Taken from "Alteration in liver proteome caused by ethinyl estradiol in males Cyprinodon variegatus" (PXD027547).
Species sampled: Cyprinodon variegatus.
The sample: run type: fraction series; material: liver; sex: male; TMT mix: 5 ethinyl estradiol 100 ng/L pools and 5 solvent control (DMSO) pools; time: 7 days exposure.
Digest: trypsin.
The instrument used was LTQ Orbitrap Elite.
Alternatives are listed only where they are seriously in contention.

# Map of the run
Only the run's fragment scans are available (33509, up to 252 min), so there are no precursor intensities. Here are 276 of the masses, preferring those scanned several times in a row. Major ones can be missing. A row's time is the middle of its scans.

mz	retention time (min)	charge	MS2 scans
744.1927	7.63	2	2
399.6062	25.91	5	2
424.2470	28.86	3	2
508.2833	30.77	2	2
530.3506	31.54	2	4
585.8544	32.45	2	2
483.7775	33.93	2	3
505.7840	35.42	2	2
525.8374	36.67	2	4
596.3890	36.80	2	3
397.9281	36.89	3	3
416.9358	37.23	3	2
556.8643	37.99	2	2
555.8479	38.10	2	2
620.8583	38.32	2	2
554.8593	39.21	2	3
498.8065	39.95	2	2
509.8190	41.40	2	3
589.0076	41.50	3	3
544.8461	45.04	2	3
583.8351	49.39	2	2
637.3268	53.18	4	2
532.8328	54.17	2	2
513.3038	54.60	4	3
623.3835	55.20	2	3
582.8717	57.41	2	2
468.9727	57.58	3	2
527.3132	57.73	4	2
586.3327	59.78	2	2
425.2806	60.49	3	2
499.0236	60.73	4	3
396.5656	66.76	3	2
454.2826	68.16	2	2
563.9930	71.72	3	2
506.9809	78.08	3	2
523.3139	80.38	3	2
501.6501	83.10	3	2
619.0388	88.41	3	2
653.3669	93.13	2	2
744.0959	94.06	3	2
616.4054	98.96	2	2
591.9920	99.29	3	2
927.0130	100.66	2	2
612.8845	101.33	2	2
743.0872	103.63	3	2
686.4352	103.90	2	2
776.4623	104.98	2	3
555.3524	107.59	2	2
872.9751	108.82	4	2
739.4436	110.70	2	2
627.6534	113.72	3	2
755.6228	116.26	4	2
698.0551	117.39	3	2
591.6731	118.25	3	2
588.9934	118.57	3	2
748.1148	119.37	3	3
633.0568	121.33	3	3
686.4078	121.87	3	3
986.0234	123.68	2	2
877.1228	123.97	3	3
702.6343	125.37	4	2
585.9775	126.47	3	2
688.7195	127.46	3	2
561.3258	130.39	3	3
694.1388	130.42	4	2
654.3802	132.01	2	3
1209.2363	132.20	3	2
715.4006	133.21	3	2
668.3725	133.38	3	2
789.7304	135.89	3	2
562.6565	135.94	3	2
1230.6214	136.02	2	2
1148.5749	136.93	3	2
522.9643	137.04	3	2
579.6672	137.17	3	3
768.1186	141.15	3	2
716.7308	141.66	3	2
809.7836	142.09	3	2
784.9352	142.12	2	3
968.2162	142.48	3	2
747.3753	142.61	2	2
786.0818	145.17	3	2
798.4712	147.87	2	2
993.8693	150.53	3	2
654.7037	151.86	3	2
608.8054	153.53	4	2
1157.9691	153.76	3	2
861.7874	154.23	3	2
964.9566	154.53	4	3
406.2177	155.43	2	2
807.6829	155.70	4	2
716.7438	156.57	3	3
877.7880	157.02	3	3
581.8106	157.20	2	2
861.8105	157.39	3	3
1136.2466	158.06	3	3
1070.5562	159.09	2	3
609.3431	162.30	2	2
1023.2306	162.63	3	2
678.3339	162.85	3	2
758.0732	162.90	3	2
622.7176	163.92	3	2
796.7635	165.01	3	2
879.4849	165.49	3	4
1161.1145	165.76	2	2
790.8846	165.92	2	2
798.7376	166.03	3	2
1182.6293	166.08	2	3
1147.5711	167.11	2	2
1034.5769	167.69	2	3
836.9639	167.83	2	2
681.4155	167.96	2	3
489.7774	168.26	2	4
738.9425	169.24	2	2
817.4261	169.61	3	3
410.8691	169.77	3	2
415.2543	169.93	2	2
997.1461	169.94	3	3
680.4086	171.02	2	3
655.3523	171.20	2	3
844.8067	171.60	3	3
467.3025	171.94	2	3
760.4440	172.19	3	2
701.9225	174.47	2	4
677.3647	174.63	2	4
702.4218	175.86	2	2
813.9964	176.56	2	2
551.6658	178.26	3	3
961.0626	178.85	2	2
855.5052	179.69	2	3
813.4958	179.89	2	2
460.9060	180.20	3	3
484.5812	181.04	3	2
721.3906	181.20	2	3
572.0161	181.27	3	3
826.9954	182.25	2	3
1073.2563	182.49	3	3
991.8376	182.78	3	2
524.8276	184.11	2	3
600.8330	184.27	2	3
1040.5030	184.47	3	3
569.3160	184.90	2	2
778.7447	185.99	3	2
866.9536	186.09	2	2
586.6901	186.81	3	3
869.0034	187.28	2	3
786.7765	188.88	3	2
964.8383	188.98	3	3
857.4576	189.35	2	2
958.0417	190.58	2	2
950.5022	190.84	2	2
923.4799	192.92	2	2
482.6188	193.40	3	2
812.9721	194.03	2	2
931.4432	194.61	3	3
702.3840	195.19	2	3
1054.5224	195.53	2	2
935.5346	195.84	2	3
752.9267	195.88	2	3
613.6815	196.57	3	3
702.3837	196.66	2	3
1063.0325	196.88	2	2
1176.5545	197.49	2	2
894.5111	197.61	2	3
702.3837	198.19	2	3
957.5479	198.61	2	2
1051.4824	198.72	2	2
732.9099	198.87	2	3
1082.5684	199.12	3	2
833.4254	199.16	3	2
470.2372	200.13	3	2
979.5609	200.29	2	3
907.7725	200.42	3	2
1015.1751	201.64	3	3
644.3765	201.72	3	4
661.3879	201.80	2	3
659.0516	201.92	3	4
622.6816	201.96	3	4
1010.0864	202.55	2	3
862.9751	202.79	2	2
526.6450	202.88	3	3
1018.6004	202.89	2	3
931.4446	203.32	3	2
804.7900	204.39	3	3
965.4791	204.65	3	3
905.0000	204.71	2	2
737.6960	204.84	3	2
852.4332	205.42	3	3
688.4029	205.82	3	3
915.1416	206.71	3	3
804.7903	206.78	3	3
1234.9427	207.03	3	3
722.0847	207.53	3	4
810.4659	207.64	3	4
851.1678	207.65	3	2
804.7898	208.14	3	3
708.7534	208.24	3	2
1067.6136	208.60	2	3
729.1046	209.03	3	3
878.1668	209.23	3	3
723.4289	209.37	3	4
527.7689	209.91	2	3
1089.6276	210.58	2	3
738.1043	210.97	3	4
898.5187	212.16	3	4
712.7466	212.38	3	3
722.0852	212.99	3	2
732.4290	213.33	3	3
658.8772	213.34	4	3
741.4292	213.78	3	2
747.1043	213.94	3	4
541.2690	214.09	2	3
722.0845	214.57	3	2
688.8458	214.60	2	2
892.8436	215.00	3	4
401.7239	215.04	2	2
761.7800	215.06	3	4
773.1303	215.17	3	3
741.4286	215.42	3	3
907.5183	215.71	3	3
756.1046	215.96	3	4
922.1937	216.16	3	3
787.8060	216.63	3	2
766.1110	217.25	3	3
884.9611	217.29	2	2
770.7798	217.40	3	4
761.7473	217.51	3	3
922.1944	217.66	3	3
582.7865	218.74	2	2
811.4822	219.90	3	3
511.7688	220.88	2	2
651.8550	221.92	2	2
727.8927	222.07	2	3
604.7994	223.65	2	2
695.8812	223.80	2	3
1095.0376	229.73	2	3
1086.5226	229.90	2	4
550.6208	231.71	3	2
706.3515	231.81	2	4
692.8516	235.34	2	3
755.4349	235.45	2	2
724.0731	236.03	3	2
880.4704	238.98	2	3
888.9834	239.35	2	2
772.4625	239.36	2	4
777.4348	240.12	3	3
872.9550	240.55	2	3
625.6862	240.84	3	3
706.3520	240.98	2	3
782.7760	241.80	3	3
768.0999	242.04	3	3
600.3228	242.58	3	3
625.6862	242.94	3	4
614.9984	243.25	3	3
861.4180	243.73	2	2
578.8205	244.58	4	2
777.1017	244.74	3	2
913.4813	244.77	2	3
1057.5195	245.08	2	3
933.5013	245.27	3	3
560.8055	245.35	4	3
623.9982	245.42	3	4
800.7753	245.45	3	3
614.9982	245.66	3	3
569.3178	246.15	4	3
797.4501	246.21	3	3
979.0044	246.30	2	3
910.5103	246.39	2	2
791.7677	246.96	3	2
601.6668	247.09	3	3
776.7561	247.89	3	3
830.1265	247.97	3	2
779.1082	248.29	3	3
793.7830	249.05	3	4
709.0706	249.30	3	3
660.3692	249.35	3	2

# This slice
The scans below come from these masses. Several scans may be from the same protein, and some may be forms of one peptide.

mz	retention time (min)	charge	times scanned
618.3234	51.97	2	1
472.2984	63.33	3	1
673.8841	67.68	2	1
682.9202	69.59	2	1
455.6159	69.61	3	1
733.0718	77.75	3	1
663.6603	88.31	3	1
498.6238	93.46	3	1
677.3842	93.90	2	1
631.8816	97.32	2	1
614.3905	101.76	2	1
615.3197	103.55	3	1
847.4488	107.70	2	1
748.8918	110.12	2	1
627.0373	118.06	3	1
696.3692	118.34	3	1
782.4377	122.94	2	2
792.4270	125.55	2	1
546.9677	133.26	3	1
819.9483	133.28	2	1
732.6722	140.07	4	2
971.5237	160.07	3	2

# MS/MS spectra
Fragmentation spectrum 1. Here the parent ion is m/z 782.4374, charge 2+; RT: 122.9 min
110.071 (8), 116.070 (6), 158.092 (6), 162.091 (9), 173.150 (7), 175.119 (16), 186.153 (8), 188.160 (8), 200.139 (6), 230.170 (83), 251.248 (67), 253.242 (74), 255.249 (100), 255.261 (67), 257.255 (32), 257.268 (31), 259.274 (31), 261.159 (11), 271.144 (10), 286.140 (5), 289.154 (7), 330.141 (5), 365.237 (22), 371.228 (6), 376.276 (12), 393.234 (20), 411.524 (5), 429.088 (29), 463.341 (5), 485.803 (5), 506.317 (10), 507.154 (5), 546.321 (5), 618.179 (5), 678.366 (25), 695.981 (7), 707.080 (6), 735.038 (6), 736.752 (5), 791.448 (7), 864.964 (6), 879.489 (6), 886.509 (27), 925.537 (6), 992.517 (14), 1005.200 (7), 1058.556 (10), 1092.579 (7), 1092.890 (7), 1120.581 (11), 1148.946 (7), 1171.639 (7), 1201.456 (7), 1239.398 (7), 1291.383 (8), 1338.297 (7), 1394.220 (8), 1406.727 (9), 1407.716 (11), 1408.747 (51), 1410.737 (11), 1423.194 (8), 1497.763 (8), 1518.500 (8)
Best hit: [TMT6plex]-YLGDLSGGQVLGR
Certainty: very high
Interpreted peaks:
175.12 y_1
886.51 y_9
1058.56 y_11
1171.64 y_12
393.23 b_1
506.32 b_2
678.37 b_4
791.45 b_5
992.52 b_8
1120.58 b_9
158.09 y_1-NH3
365.24 a_1
230.17 intact tag

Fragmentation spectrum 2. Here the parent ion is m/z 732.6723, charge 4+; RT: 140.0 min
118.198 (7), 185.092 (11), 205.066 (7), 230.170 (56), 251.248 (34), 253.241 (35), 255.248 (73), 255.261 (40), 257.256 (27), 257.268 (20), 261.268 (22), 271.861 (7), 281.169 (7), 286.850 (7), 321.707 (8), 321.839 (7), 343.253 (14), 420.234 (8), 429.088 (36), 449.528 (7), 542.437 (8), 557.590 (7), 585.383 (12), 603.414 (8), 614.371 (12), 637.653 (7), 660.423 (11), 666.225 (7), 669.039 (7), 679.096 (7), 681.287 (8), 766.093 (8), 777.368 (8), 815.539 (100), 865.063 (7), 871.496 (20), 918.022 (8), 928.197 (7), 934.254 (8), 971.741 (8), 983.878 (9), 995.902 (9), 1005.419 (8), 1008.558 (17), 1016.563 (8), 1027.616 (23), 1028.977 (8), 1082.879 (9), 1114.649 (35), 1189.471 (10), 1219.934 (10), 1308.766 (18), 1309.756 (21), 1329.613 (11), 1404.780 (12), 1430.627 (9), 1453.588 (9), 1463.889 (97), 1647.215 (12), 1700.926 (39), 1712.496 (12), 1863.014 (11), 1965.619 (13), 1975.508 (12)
Best hit: [TMT6plex]-K[TMT6plex]LDPDSIPSITQVIEDDK[TMT6plex]AR
Certainty: high
Interpreted peaks:
603.41 y_3
1700.93 y_13
815.54 b_3
1027.62 b_5
1114.65 b_6
614.37 b_7²⁺
230.17 intact tag

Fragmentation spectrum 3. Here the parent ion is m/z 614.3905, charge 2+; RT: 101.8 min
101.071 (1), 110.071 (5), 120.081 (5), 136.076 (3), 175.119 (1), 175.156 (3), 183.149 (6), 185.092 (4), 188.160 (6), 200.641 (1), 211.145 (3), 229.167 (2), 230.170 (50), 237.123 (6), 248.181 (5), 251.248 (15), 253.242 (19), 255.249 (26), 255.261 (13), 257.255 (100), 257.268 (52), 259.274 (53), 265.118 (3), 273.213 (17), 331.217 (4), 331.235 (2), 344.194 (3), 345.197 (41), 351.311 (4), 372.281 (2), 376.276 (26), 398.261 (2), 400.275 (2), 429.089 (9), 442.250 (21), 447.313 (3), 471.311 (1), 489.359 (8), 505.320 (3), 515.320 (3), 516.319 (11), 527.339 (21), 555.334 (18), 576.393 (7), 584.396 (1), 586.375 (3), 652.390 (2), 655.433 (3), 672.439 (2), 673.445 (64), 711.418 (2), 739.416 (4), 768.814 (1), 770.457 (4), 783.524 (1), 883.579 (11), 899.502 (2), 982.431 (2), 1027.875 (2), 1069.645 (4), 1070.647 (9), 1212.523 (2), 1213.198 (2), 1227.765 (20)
Best hit: [TMT6plex]-DPLPLSK[TMT6plex]
Certainty: very low
Interpreted peaks:
376.28 y_1
576.39 y_3
673.45 y_4
883.58 y_6
345.20 b_1
442.25 b_2
555.33 b_3
652.39 b_4
655.43 y_4-H2O
527.34 a_3
1227.77 precursor
230.17 intact tag

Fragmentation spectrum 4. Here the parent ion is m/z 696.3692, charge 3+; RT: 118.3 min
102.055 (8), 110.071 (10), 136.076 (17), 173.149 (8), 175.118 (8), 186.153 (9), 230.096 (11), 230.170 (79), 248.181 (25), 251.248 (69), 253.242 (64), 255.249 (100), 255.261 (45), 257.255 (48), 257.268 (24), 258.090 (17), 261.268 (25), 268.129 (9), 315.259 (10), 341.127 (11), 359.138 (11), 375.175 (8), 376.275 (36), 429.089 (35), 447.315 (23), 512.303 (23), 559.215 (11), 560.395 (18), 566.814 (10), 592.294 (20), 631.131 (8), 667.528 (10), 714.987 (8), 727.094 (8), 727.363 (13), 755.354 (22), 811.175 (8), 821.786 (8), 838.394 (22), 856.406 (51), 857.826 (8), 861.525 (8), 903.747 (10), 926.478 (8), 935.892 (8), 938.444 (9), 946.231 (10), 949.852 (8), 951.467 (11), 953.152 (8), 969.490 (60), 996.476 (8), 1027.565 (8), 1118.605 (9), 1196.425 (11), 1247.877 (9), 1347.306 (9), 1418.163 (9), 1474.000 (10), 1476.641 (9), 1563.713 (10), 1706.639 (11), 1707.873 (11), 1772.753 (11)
Best hit: [TMT6plex]-C[Carbamidomethyl]TTYTLPC[Carbamidomethyl]TAELAK[TMT6plex]
Certainty: very high
Interpreted peaks:
376.28 y_1
447.32 y_2
560.40 y_3
861.53 y_6
1118.61 y_8
592.29 b_3
755.35 b_4
856.41 b_5
969.49 b_6
838.39 b_5-H2O
727.36 a_4
341.13 int. PC[Carbamidomethyl]T-H2O
359.14 int. PC[Carbamidomethyl]T
559.22 int. PC[Carbamidomethyl]TAE
102.06 imm. E
136.08 imm. Y
230.17 intact tag

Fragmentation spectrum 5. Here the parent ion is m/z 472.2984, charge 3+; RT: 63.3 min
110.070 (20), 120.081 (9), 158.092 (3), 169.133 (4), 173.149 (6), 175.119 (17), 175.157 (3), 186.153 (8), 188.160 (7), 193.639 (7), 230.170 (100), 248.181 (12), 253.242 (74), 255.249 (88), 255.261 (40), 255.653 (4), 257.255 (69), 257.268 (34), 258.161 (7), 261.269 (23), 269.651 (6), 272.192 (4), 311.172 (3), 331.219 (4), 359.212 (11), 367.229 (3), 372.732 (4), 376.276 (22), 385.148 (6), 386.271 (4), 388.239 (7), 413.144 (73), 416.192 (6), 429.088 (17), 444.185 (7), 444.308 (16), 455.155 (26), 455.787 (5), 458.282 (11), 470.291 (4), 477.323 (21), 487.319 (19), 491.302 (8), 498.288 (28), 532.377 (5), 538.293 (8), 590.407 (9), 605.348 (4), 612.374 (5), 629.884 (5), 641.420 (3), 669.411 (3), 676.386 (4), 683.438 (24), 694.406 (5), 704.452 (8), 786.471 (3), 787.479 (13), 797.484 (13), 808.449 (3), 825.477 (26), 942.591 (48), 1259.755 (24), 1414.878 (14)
Best hit: [TMT6plex]-REPVNLTK[TMT6plex]
Certainty: very high
Interpreted peaks:
376.28 y_1
477.32 y_2
590.41 y_3
704.45 y_4
386.27 b_1
193.64 b_1²⁺
258.16 b_2²⁺
825.48 b_5
498.29 b_2-NH3
694.41 b_4-NH3
808.45 b_5-NH3
487.32 a_2
797.48 a_5
1414.88 precursor
230.17 intact tag

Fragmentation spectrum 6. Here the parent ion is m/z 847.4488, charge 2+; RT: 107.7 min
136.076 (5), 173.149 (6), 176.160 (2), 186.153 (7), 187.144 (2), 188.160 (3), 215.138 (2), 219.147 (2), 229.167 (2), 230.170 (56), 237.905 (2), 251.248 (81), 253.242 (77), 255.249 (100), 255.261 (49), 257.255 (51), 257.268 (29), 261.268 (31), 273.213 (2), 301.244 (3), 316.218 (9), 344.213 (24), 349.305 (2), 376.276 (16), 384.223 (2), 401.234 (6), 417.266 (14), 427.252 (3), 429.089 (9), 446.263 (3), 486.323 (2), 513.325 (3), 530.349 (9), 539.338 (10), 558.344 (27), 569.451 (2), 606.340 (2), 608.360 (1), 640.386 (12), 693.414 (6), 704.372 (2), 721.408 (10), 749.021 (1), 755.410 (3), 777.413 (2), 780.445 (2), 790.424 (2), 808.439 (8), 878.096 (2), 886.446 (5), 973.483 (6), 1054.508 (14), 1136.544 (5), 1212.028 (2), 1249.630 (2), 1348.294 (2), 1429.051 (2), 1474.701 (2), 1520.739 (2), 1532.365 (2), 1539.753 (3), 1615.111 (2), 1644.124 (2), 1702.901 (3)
Best hit: [TMT6plex]-NTLYSMDTYK[TMT6plex]
Certainty: very high
Interpreted peaks:
376.28 y_1
539.34 y_2
640.39 y_3
755.41 y_4
886.45 y_5
973.48 y_6
1136.54 y_7
1249.63 y_8
344.21 b_1
558.34 b_3
721.41 b_4
808.44 b_5
1054.51 b_7
427.25 b_2-H2O
790.42 b_5-H2O
316.22 a_1
417.27 a_2
530.35 a_3
693.41 a_4
780.45 a_5
136.08 imm. Y
230.17 intact tag

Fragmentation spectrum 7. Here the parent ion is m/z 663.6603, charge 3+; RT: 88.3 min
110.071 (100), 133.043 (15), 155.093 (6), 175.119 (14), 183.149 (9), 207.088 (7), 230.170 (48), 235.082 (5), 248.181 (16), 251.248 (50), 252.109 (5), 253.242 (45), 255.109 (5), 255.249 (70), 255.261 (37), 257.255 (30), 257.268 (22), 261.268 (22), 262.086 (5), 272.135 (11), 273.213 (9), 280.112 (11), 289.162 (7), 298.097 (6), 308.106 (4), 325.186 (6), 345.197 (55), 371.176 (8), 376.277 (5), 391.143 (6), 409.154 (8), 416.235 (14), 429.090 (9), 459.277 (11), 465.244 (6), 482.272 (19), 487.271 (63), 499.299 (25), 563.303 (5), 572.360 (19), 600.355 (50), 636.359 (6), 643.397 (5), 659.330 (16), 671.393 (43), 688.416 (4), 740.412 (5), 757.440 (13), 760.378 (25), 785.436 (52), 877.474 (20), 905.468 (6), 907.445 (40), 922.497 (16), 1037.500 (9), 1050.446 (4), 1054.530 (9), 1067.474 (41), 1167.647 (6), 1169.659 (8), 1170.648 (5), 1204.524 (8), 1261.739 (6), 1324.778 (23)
Best hit: [TMT6plex]-N[Deamidated]AAIANHC[Carbamidomethyl]FTC[Carbamidomethyl]PINR
Certainty: very high
Interpreted peaks:
175.12 y_1
289.16 y_2
499.30 y_4
659.33 y_5
760.38 y_6
907.45 y_7
1067.47 y_8
1204.52 y_9
345.20 b_1
416.24 b_2
487.27 b_3
600.36 b_4
671.39 b_5
785.44 b_6
922.50 b_7
272.14 y_2-NH3
482.27 y_4-NH3
1050.45 y_8-NH3
905.47 b_7-NH3
459.28 a_3
572.36 a_4
643.40 a_5
757.44 a_6
252.11 int. NH
262.09 int. TC[Carbamidomethyl]
280.11 int. C[Carbamidomethyl]F-CO
298.10 int. HC[Carbamidomethyl]
308.11 int. C[Carbamidomethyl]F
325.19 int. PIN
371.18 int. C[Carbamidomethyl]PI
391.14 int. C[Carbamidomethyl]FT-H2O
409.15 int. C[Carbamidomethyl]FT
110.07 imm. H
133.04 imm. C(cam)
230.17 intact tag

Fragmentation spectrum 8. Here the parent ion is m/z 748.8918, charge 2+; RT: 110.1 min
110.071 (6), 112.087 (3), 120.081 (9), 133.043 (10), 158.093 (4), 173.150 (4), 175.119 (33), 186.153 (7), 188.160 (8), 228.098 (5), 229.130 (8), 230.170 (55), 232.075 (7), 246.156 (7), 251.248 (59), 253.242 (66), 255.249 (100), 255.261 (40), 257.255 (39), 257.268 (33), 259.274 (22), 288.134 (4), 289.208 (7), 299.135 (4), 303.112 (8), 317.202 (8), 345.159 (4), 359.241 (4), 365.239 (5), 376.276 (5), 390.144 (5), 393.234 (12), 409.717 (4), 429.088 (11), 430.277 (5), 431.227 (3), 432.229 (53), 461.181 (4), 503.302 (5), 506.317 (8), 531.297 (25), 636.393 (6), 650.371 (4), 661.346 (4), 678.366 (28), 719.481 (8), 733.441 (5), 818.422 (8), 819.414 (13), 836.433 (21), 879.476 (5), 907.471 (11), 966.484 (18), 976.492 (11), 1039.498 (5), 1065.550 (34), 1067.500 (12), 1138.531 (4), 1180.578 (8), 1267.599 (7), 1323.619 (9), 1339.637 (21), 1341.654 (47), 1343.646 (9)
Best hit: [TMT6plex]-SDVFASAC[Carbamidomethyl]AIAR
Certainty: very high
Interpreted peaks:
175.12 y_1
246.16 y_2
359.24 y_3
430.28 y_4
661.35 y_6
819.41 y_8
966.48 y_9
1065.55 y_10
1180.58 y_11
317.20 b_1
432.23 b_2
531.30 b_3
678.37 b_4
836.43 b_6
907.47 b_7
1067.50 b_8
1138.53 b_9
158.09 y_1-NH3
229.13 y_2-NH3
818.42 b_6-H2O
289.21 a_1
503.30 a_3
650.37 a_4
879.48 a_7
303.11 int. AC[Carbamidomethyl]A
345.16 int. C[Carbamidomethyl]AI
390.14 int. ASAC[Carbamidomethyl]
112.09 imm. R-NH3
120.08 imm. F
133.04 imm. C(cam)
230.17 intact tag

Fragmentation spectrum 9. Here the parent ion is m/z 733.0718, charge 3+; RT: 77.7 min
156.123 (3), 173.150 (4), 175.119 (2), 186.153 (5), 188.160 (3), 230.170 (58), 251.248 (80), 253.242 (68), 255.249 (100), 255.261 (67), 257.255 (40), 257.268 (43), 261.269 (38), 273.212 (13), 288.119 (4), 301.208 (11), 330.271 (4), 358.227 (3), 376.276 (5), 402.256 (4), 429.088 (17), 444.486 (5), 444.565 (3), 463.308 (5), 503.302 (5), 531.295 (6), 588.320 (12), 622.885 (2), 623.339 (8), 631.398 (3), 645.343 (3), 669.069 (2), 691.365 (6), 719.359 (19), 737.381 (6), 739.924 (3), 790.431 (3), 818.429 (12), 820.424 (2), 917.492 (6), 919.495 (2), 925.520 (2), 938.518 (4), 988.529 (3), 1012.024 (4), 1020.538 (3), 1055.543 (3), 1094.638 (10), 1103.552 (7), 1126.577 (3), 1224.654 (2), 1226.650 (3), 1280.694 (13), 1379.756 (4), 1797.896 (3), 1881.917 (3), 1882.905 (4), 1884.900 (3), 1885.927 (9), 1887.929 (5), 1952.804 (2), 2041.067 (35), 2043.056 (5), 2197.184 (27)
Best hit: [TMT6plex]-ATEGMVVADK[TMT6plex]NC[Carbamidomethyl]SK[TMT6plex]
Certainty: very high
Interpreted peaks:
376.28 y_1
463.31 y_2
623.34 y_3
737.38 y_4
1094.64 y_5
1280.69 y_7
739.92 y_9²⁺
301.21 b_1
402.26 b_2
531.30 b_3
588.32 b_4
719.36 b_5
818.43 b_6
917.49 b_7
988.53 b_8
1103.55 b_9
273.21 a_1
503.30 a_3
691.37 a_5
790.43 a_6
2197.18 precursor
230.17 intact tag

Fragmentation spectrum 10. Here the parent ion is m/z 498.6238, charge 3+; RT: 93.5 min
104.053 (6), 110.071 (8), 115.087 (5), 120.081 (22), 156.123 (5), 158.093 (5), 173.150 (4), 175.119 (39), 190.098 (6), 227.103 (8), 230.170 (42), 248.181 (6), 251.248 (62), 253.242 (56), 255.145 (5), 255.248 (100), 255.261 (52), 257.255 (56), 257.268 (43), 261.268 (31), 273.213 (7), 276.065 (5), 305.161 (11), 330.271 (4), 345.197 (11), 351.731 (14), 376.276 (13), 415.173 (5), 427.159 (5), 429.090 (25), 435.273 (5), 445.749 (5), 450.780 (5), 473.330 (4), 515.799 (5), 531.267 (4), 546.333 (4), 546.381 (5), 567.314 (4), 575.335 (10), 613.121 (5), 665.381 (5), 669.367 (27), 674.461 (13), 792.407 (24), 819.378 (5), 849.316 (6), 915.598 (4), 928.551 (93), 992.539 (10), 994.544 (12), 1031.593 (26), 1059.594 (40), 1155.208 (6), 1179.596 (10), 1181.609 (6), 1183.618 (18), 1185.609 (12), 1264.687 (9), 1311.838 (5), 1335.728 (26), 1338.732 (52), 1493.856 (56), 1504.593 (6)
Best hit: [TMT6plex]-DK[TMT6plex]PEMLFR
Certainty: very high
Interpreted peaks:
175.12 y_1
435.27 y_3
792.41 y_6
575.34 y_7²⁺
345.20 b_1
351.73 b_2²⁺
928.55 b_4
1059.59 b_5
158.09 y_1-NH3
305.16 y_2-NH3
674.46 a_2
1031.59 a_5
1493.86 precursor
104.05 imm. M
120.08 imm. F
230.17 intact tag

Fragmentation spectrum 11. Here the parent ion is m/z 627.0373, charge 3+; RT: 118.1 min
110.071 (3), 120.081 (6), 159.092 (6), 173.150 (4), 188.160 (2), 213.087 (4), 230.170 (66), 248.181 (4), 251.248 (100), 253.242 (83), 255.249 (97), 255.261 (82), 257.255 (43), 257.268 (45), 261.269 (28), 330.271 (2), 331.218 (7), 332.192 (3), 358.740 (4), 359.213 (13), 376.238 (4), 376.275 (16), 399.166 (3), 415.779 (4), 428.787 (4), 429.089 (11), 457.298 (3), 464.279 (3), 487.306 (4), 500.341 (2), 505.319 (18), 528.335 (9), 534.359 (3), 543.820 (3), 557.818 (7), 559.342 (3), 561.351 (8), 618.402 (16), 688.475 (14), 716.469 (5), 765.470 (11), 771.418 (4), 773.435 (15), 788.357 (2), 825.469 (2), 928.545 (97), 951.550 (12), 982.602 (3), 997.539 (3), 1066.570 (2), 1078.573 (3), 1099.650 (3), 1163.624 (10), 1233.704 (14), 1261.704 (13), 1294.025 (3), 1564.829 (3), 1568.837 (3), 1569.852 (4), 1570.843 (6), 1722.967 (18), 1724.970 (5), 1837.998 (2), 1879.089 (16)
Best hit: [TMT6plex]-EK[TMT6plex]PDWFLEK[TMT6plex]
Certainty: very high
Interpreted peaks:
376.28 y_1
505.32 y_2
618.40 y_3
765.47 y_4
951.55 y_5
1066.57 y_6
1163.62 y_7
359.21 b_1
716.47 b_2
358.74 b_2²⁺
928.55 b_4
557.82 b_5²⁺
1261.70 b_6
487.31 y_2-H2O
331.22 a_1
688.48 a_2
1233.70 a_6
1879.09 precursor
399.17 int. PDW
788.36 int. PDWFLE
120.08 imm. F
159.09 imm. W
230.17 intact tag

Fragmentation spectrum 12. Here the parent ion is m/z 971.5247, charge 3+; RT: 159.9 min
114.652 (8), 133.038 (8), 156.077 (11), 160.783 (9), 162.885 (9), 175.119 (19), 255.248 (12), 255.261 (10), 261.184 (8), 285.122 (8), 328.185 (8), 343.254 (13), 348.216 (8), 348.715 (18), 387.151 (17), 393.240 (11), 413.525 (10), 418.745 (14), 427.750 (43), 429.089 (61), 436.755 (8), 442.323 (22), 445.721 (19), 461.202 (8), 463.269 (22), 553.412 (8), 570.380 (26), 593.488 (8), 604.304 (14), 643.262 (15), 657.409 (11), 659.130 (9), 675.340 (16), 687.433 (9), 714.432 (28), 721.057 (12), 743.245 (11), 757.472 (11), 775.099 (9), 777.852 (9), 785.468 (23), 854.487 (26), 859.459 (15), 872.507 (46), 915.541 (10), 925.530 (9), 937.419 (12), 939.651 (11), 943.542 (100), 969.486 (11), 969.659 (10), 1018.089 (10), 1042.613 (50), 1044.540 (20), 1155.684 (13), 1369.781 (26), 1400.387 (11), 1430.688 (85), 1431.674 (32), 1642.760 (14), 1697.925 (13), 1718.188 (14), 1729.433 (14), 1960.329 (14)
Best hit: [TMT6plex]-LVQSGASAVIVDLPSSDGQALAGSLGDR
Certainty: very high
Interpreted peaks:
175.12 y_1
604.30 y_6
675.34 y_7
859.46 y_9
1044.54 y_11
1430.69 y_15
343.25 b_1
442.32 b_2
570.38 b_3
657.41 b_4
714.43 b_5
785.47 b_6
872.51 b_7
943.54 b_8
1042.61 b_9
1155.68 b_10
1369.78 b_12
854.49 b_7-H2O
925.53 b_8-H2O
757.47 a_6
915.54 a_8
328.19 int. IVD
387.15 int. PSSD

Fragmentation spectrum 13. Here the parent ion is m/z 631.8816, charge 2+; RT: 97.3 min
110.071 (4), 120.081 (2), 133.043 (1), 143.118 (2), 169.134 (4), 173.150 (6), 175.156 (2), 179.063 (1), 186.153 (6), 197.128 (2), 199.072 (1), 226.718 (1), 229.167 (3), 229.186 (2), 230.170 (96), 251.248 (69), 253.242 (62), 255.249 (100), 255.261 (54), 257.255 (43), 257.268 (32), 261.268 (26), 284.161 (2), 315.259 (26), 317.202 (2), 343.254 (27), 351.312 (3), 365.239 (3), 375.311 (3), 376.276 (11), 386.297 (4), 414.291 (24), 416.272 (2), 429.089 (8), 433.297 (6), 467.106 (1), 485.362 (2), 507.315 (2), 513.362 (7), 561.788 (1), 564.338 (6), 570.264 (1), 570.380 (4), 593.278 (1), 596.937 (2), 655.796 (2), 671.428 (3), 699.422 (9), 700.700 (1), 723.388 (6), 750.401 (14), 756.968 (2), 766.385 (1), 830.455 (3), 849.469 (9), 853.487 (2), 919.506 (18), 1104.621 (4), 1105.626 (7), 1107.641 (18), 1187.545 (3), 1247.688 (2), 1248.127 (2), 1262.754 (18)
Best hit: [TMT6plex]-LAVGEMGK[TMT6plex]
Certainty: very high
Interpreted peaks:
376.28 y_1
433.30 y_2
564.34 y_3
750.40 y_5
849.47 y_6
343.25 b_1
414.29 b_2
513.36 b_3
570.38 b_4
699.42 b_5
416.27 y_2-NH3
315.26 a_1
386.30 a_2
485.36 a_3
671.43 a_5
1262.75 precursor
230.17 intact tag

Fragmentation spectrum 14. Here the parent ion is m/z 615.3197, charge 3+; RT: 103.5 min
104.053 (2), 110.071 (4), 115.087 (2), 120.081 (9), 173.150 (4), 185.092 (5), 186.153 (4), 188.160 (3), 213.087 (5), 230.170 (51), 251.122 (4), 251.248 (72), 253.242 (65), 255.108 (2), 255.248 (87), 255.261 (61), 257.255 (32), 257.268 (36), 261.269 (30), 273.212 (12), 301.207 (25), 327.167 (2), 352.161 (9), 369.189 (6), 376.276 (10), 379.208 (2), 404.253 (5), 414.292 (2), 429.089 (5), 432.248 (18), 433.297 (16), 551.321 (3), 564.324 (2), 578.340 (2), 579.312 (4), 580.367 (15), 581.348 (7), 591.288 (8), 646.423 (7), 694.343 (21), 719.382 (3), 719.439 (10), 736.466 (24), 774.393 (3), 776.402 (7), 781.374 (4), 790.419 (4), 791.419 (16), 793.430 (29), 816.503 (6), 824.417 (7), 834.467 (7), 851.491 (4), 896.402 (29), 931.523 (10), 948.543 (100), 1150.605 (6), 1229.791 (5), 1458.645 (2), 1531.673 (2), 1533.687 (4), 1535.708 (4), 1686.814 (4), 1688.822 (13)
Best hit: [TMT6plex]-AMFDSDPDRFGK[TMT6plex]
Certainty: very high
Interpreted peaks:
376.28 y_1
433.30 y_2
580.37 y_3
736.47 y_4
851.49 y_5
948.54 y_6
1150.61 y_8
301.21 b_1
432.25 b_2
579.31 b_3
694.34 b_4
781.37 b_5
896.40 b_6
719.44 y_4-NH3
834.47 y_5-NH3
931.52 y_6-NH3
273.21 a_1
404.25 a_2
551.32 a_3
369.19 int. PDR
104.05 imm. M
120.08 imm. F
230.17 intact tag

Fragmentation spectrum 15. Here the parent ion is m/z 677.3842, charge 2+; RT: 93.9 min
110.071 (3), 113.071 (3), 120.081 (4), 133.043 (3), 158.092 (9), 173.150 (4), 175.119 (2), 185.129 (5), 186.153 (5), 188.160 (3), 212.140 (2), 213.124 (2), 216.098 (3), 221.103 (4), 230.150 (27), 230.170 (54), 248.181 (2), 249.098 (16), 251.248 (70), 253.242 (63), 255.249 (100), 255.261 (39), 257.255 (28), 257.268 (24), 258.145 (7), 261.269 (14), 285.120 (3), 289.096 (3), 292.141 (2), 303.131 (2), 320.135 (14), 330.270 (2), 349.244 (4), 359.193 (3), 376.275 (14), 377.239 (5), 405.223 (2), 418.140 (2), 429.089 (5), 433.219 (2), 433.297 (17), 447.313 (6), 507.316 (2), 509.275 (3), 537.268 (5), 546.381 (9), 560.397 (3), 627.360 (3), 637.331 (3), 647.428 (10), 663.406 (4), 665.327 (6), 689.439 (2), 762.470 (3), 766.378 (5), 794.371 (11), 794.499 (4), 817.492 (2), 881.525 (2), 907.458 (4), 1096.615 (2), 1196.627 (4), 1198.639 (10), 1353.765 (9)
Best hit: [TMT6plex]-FC[Carbamidomethyl]QELAK[TMT6plex]
Certainty: high
Interpreted peaks:
376.28 y_1
447.31 y_2
560.40 y_3
689.44 y_4
817.49 y_5
377.24 b_1
537.27 b_2
665.33 b_3
794.37 b_4
907.46 b_5
349.24 a_1
509.28 a_2
637.33 a_3
766.38 a_4
1353.77 precursor
120.08 imm. F
133.04 imm. C(cam)
230.17 intact tag

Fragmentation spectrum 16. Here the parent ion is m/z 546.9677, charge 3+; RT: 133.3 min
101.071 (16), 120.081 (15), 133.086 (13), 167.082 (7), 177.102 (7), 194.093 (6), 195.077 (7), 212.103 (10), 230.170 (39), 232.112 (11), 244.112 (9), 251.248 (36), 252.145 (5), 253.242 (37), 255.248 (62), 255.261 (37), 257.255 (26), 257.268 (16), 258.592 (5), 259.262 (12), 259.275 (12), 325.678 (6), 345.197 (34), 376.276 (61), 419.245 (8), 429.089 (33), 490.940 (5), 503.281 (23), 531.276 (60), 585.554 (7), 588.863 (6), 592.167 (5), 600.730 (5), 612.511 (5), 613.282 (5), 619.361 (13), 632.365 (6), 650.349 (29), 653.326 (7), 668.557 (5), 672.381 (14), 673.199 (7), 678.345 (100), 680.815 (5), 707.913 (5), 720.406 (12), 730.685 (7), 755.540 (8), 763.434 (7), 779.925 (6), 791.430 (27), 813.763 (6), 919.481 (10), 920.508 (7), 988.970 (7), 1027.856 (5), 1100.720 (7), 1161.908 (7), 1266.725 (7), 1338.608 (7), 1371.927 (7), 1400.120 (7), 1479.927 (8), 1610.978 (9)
Best hit: [TMT6plex]-DWFLQTAGDK[TMT6plex]
Certainty: very high
Interpreted peaks:
376.28 y_1
619.36 y_4
720.41 y_5
345.20 b_1
531.28 b_2
678.35 b_3
791.43 b_4
919.48 b_5
503.28 a_2
650.35 a_3
763.43 a_4
101.07 imm. Q
120.08 imm. F
230.17 intact tag

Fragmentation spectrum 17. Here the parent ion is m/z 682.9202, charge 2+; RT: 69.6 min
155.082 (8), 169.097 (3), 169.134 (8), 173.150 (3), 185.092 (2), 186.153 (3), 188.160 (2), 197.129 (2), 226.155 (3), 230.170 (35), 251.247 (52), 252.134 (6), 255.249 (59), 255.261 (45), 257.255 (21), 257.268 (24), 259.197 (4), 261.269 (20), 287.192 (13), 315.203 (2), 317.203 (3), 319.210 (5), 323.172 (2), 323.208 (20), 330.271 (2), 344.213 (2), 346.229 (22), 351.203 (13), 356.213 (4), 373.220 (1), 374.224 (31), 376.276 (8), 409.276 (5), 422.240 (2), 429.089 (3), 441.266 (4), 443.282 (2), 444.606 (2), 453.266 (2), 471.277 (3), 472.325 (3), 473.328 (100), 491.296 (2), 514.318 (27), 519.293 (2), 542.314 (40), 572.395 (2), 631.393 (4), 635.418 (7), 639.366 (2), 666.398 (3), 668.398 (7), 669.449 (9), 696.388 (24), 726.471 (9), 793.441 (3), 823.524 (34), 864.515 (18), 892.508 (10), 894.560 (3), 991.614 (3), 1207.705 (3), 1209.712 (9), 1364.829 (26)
Best hit: [TMT6plex]-GSPAPGPVPK[TMT6plex]
Certainty: very high
Interpreted peaks:
376.28 y_1
473.33 y_2
572.40 y_3
669.45 y_4
726.47 y_5
823.52 y_6
894.56 y_7
991.61 y_8
287.19 b_1
374.22 b_2
471.28 b_3
542.31 b_4
639.37 b_5
696.39 b_6
793.44 b_7
892.51 b_8
356.21 b_2-H2O
453.27 b_3-H2O
259.20 a_1
346.23 a_2
443.28 a_3
514.32 a_4
864.52 a_8
1364.83 precursor
155.08 int. PG
169.10 int. PA
169.13 int. PV-CO
185.09 int. SP
197.13 int. PV
252.13 int. PGP
323.17 int. PAPG
351.20 int. PGPV
519.29 int. PAPGPV
230.17 intact tag

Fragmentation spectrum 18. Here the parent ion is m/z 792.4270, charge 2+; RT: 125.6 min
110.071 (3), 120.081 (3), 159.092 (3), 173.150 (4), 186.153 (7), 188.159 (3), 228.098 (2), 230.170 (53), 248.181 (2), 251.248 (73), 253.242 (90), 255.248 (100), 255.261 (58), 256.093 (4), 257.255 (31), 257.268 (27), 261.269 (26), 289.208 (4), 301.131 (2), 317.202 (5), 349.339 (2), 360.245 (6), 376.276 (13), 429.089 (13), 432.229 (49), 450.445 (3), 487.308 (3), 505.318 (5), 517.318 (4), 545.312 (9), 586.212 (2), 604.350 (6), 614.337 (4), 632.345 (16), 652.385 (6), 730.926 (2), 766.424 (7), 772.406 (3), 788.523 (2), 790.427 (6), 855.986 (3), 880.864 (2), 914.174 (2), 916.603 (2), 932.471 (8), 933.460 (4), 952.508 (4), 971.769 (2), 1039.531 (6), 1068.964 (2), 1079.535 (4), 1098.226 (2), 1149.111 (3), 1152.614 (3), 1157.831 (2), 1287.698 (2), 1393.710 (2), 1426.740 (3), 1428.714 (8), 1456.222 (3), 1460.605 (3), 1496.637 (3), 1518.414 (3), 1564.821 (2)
Best hit: [TMT6plex]-SDISWNFEK[TMT6plex]
Certainty: very high
Interpreted peaks:
376.28 y_1
505.32 y_2
652.39 y_3
766.42 y_4
952.51 y_5
1039.53 y_6
1152.61 y_7
317.20 b_1
432.23 b_2
545.31 b_3
632.35 b_4
932.47 b_6
1079.54 b_7
487.31 y_2-H2O
614.34 b_4-H2O
289.21 a_1
517.32 a_3
604.35 a_4
120.08 imm. F
159.09 imm. W
230.17 intact tag

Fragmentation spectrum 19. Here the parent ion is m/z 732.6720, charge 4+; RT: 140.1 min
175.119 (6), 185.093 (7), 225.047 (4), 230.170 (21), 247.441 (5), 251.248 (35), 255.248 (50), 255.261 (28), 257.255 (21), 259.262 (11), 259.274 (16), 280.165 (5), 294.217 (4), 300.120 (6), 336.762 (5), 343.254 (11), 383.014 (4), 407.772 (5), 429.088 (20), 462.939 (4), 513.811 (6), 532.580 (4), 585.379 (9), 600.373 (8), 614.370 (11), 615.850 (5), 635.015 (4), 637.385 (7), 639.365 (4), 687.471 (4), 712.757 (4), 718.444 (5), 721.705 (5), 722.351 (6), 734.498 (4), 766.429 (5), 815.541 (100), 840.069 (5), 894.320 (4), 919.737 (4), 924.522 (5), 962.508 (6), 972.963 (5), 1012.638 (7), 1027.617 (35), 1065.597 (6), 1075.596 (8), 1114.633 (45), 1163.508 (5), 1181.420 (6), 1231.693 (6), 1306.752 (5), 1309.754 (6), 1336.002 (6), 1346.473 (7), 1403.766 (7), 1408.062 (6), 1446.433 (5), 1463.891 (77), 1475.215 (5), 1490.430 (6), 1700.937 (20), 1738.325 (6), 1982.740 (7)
The same precursor as scan 2 and at about the same time. Shared peaks include scan 2's b_3, b_5, b_7²⁺ and y_13.
Best hit: [TMT6plex]-K[TMT6plex]LDPDSIPSITQVIEDDK[TMT6plex]AR
Certainty: very high
Interpreted peaks:
175.12 y_1
718.44 y_4
962.51 y_6
1075.60 y_7
1403.77 y_10
1700.94 y_13
294.22 b_1²⁺
815.54 b_3
1027.62 b_5
614.37 b_7²⁺
300.12 int. PDS
230.17 intact tag

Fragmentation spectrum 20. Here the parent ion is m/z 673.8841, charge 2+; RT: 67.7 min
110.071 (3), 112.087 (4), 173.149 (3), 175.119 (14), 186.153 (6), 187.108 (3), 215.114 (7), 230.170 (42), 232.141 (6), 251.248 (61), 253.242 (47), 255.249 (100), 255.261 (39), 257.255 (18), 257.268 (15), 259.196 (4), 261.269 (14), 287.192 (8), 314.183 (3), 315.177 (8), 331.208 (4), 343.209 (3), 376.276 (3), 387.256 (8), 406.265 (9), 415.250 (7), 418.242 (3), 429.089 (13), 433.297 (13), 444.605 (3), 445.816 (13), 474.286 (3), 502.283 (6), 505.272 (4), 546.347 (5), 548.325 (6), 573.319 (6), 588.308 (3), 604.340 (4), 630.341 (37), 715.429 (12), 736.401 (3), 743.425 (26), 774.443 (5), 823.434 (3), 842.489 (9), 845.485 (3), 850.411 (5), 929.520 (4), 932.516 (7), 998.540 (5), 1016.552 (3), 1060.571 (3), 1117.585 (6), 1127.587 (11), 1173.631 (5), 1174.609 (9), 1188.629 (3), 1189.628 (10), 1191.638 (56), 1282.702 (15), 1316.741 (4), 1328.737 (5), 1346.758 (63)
Best hit: [TMT6plex]-GQSAGIVSSVGR
Certainty: very high
Interpreted peaks:
175.12 y_1
232.14 y_2
331.21 y_3
418.24 y_4
505.27 y_5
604.34 y_6
774.44 y_8
845.49 y_9
932.52 y_10
1060.57 y_11
287.19 b_1
415.25 b_2
502.28 b_3
573.32 b_4
630.34 b_5
743.43 b_6
842.49 b_7
929.52 b_8
1016.55 b_9
215.11 y_2-NH3
314.18 y_3-NH3
998.54 b_9-H2O
259.20 a_1
387.26 a_2
474.29 a_3
715.43 a_6
1346.76 precursor
112.09 imm. R-NH3
230.17 intact tag

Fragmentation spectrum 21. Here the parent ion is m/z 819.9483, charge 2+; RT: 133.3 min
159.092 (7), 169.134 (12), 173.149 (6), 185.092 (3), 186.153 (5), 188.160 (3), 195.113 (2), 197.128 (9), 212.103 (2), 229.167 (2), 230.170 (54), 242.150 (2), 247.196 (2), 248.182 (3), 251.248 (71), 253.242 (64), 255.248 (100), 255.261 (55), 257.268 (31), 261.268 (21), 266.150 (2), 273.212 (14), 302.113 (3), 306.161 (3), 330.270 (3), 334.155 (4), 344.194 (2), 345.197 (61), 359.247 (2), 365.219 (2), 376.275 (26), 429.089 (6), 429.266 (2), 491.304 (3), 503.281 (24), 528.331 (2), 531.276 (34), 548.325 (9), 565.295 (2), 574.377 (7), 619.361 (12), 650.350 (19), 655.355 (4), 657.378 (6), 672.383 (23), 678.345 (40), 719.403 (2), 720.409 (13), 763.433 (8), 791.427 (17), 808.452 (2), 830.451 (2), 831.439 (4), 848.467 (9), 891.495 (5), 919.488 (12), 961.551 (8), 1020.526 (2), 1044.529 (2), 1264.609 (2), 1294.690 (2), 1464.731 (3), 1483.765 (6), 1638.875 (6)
The same neutral mass as scan 16, at another charge and at about the same time. Shared peaks include scan 16's b_1, b_2, b_3, b_4, b_5, y_1, y_4 and y_5.
Best hit: [TMT6plex]-DWFLQTAGDK[TMT6plex]
Certainty: very high
Interpreted peaks:
376.28 y_1
491.30 y_2
548.33 y_3
619.36 y_4
720.41 y_5
848.47 y_6
961.55 y_7
1294.69 y_9
345.20 b_1
531.28 b_2
678.35 b_3
791.43 b_4
919.49 b_5
1020.53 b_6
359.25 y_1-NH3
830.45 y_6-H2O
831.44 y_6-NH3
503.28 a_2
650.35 a_3
763.43 a_4
891.50 a_5
159.09 imm. W
230.17 intact tag

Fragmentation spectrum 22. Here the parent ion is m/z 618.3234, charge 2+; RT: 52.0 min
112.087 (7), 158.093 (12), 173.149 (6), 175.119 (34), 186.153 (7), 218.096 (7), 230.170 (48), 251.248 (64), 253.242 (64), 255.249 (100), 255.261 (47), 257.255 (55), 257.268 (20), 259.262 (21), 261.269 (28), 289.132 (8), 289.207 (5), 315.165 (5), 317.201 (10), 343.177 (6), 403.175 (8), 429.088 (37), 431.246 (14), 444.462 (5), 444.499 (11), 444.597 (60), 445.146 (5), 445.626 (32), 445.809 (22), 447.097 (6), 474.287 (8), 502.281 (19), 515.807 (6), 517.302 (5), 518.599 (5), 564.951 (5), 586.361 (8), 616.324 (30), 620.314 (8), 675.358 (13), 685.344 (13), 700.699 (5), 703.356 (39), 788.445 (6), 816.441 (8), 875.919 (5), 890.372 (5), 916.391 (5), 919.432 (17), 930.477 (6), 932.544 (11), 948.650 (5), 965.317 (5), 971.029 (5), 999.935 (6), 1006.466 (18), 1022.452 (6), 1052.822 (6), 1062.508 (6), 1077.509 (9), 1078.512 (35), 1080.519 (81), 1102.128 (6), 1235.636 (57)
Best hit: [TMT6plex]-SNANSLNMR
Certainty: very high
Interpreted peaks:
175.12 y_1
620.31 y_5
919.43 y_8
317.20 b_1
431.25 b_2
502.28 b_3
616.32 b_4
703.36 b_5
816.44 b_6
930.48 b_7
158.09 y_1-NH3
289.13 y_2-NH3
403.18 y_3-NH3
685.34 b_5-H2O
289.21 a_1
474.29 a_3
675.36 a_5
788.45 a_6
1235.64 precursor
112.09 imm. R-NH3
230.17 intact tag

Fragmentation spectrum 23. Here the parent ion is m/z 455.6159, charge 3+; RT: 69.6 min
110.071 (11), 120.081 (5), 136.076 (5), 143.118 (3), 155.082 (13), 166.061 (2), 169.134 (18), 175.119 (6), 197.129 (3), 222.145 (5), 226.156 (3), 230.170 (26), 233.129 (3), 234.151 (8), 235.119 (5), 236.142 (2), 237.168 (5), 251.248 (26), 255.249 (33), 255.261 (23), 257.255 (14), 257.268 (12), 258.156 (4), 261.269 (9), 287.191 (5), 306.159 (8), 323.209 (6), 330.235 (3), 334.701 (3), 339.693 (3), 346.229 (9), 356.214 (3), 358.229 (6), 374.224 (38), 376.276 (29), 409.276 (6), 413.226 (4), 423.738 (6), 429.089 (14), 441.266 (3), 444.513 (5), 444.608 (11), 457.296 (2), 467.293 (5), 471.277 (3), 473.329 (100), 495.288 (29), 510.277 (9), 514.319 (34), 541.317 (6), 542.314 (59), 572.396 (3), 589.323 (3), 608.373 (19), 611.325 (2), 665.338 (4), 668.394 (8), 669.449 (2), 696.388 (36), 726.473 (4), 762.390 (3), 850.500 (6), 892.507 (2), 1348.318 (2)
The same neutral mass as scan 17, in a different charge state and at about the same time. Recurring here: scan 17's b_4, b_6, b_8, y_1, y_2, y_3, y_4 and y_5.
Best hit: [TMT6plex]-GSPAPGPVPK[TMT6plex]
Certainty: very high
Interpreted peaks:
376.28 y_1
473.33 y_2
237.17 y_2²⁺
572.40 y_3
669.45 y_4
726.47 y_5
287.19 b_1
374.22 b_2
471.28 b_3
542.31 b_4
696.39 b_6
892.51 b_8
356.21 b_2-H2O
346.23 a_2
514.32 a_4
668.39 a_6
230.17 intact tag

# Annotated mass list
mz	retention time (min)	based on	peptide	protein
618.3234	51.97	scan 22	[TMT6plex]-SNANSLNMR	Glucose-6-phosphate isomerase (A0A3Q2G2P3)
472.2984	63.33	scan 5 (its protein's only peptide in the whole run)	[TMT6plex]-REPVNLTK[TMT6plex]	Alpha-N-acetylglucosaminidase (A0A3Q2FPF7) (rests on one peptide)
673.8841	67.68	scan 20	[TMT6plex]-GQSAGIVSSVGR	Inter-alpha-trypsin inhibitor heavy chain 3b, tandem duplicate 1 (A0A3Q2ECL5)
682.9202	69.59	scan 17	[TMT6plex]-GSPAPGPVPK[TMT6plex]	Glutathione S-transferase omega (A0A3Q2DAH8)
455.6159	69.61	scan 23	[TMT6plex]-GSPAPGPVPK[TMT6plex]	Glutathione S-transferase omega (A0A3Q2DAH8)
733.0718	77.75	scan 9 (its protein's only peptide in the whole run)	[TMT6plex]-ATEGMVVADK[TMT6plex]NC[Carbamidomethyl]SK[TMT6plex]	Proteasome subunit beta (A0A3Q2G528) (rests on one peptide)
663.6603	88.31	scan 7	[TMT6plex]-N[Deamidated]AAIANHC[Carbamidomethyl]FTC[Carbamidomethyl]PINR	Beta-ureidopropionase (A0A3Q2FY25)
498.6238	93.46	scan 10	[TMT6plex]-DK[TMT6plex]PEMLFR	SEC24 homolog D, COPII coat complex component (A0A3Q2GRL7)
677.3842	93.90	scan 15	[TMT6plex]-FC[Carbamidomethyl]QELAK[TMT6plex]	Beta-ureidopropionase (A0A3Q2FY25)
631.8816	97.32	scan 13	[TMT6plex]-LAVGEMGK[TMT6plex]	3-hydroxyacyl-CoA dehydrogenase type-2 (A0A3Q2DZR4)
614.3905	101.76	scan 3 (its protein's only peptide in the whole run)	[TMT6plex]-DPLPLSK[TMT6plex] (only a guess)	Zinc finger CCHC domain-containing protein 7 (A0A3Q2EFY1), if the peptide is right (rests on one peptide)
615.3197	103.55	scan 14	[TMT6plex]-AMFDSDPDRFGK[TMT6plex]	Glucose-6-phosphate isomerase (A0A3Q2G2P3)
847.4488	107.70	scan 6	[TMT6plex]-NTLYSMDTYK[TMT6plex]	Glutathione S-transferase omega (A0A3Q2DAH8)
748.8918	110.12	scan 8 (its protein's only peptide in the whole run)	[TMT6plex]-SDVFASAC[Carbamidomethyl]AIAR	Aminopeptidase like 1 (A0A3Q2DV42) (rests on one peptide)
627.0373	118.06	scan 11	[TMT6plex]-EK[TMT6plex]PDWFLEK[TMT6plex]	Glutathione S-transferase omega (A0A3Q2DAH8)
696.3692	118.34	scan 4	[TMT6plex]-C[Carbamidomethyl]TTYTLPC[Carbamidomethyl]TAELAK[TMT6plex]	SEC24 homolog D, COPII coat complex component (A0A3Q2GRL7)
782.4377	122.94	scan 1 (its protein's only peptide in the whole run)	[TMT6plex]-YLGDLSGGQVLGR	Heme oxygenase (A0A3Q2FG70) (rests on one peptide)
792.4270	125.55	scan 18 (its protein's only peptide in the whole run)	[TMT6plex]-SDISWNFEK[TMT6plex]	Glutathione peroxidase (A0A3Q2CH00) (rests on one peptide)
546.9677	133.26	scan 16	[TMT6plex]-DWFLQTAGDK[TMT6plex]	Glucose-6-phosphate isomerase (A0A3Q2G2P3)
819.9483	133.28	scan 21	[TMT6plex]-DWFLQTAGDK[TMT6plex]	Glucose-6-phosphate isomerase (A0A3Q2G2P3)
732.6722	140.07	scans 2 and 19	[TMT6plex]-K[TMT6plex]LDPDSIPSITQVIEDDK[TMT6plex]AR	SEC24 homolog D, COPII coat complex component (A0A3Q2GRL7)
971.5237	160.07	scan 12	[TMT6plex]-LVQSGASAVIVDLPSSDGQALAGSLGDR	3-hydroxyacyl-CoA dehydrogenase type-2 (A0A3Q2DZR4)

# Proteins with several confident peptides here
- Scans 2, 4, 10 and 19: 3 peptides of SEC24 homolog D, COPII coat complex component (A0A3Q2GRL7). These scans cover residues 343-362, 399-412 and 1080-1087 of its 1118 residues.
- Scans 6, 11, 17 and 23: 3 peptides of Glutathione S-transferase omega (A0A3Q2DAH8). These scans cover residues 10-19, 56-64 and 213-222 of its 239 residues.
- Scans 7 and 15: 2 peptides of Beta-ureidopropionase (A0A3Q2FY25). These scans cover residues 150-156 and 273-287 of its 383 residues.
- Scans 12 and 13: 2 peptides of 3-hydroxyacyl-CoA dehydrogenase type-2 (A0A3Q2DZR4). These scans cover residues 29-56 and 130-137 of its 260 residues.
- Scans 14, 16, 21 and 22: 3 peptides of Glucose-6-phosphate isomerase (A0A3Q2G2P3). These scans cover residues 18-38 and 226-235 of its 553 residues.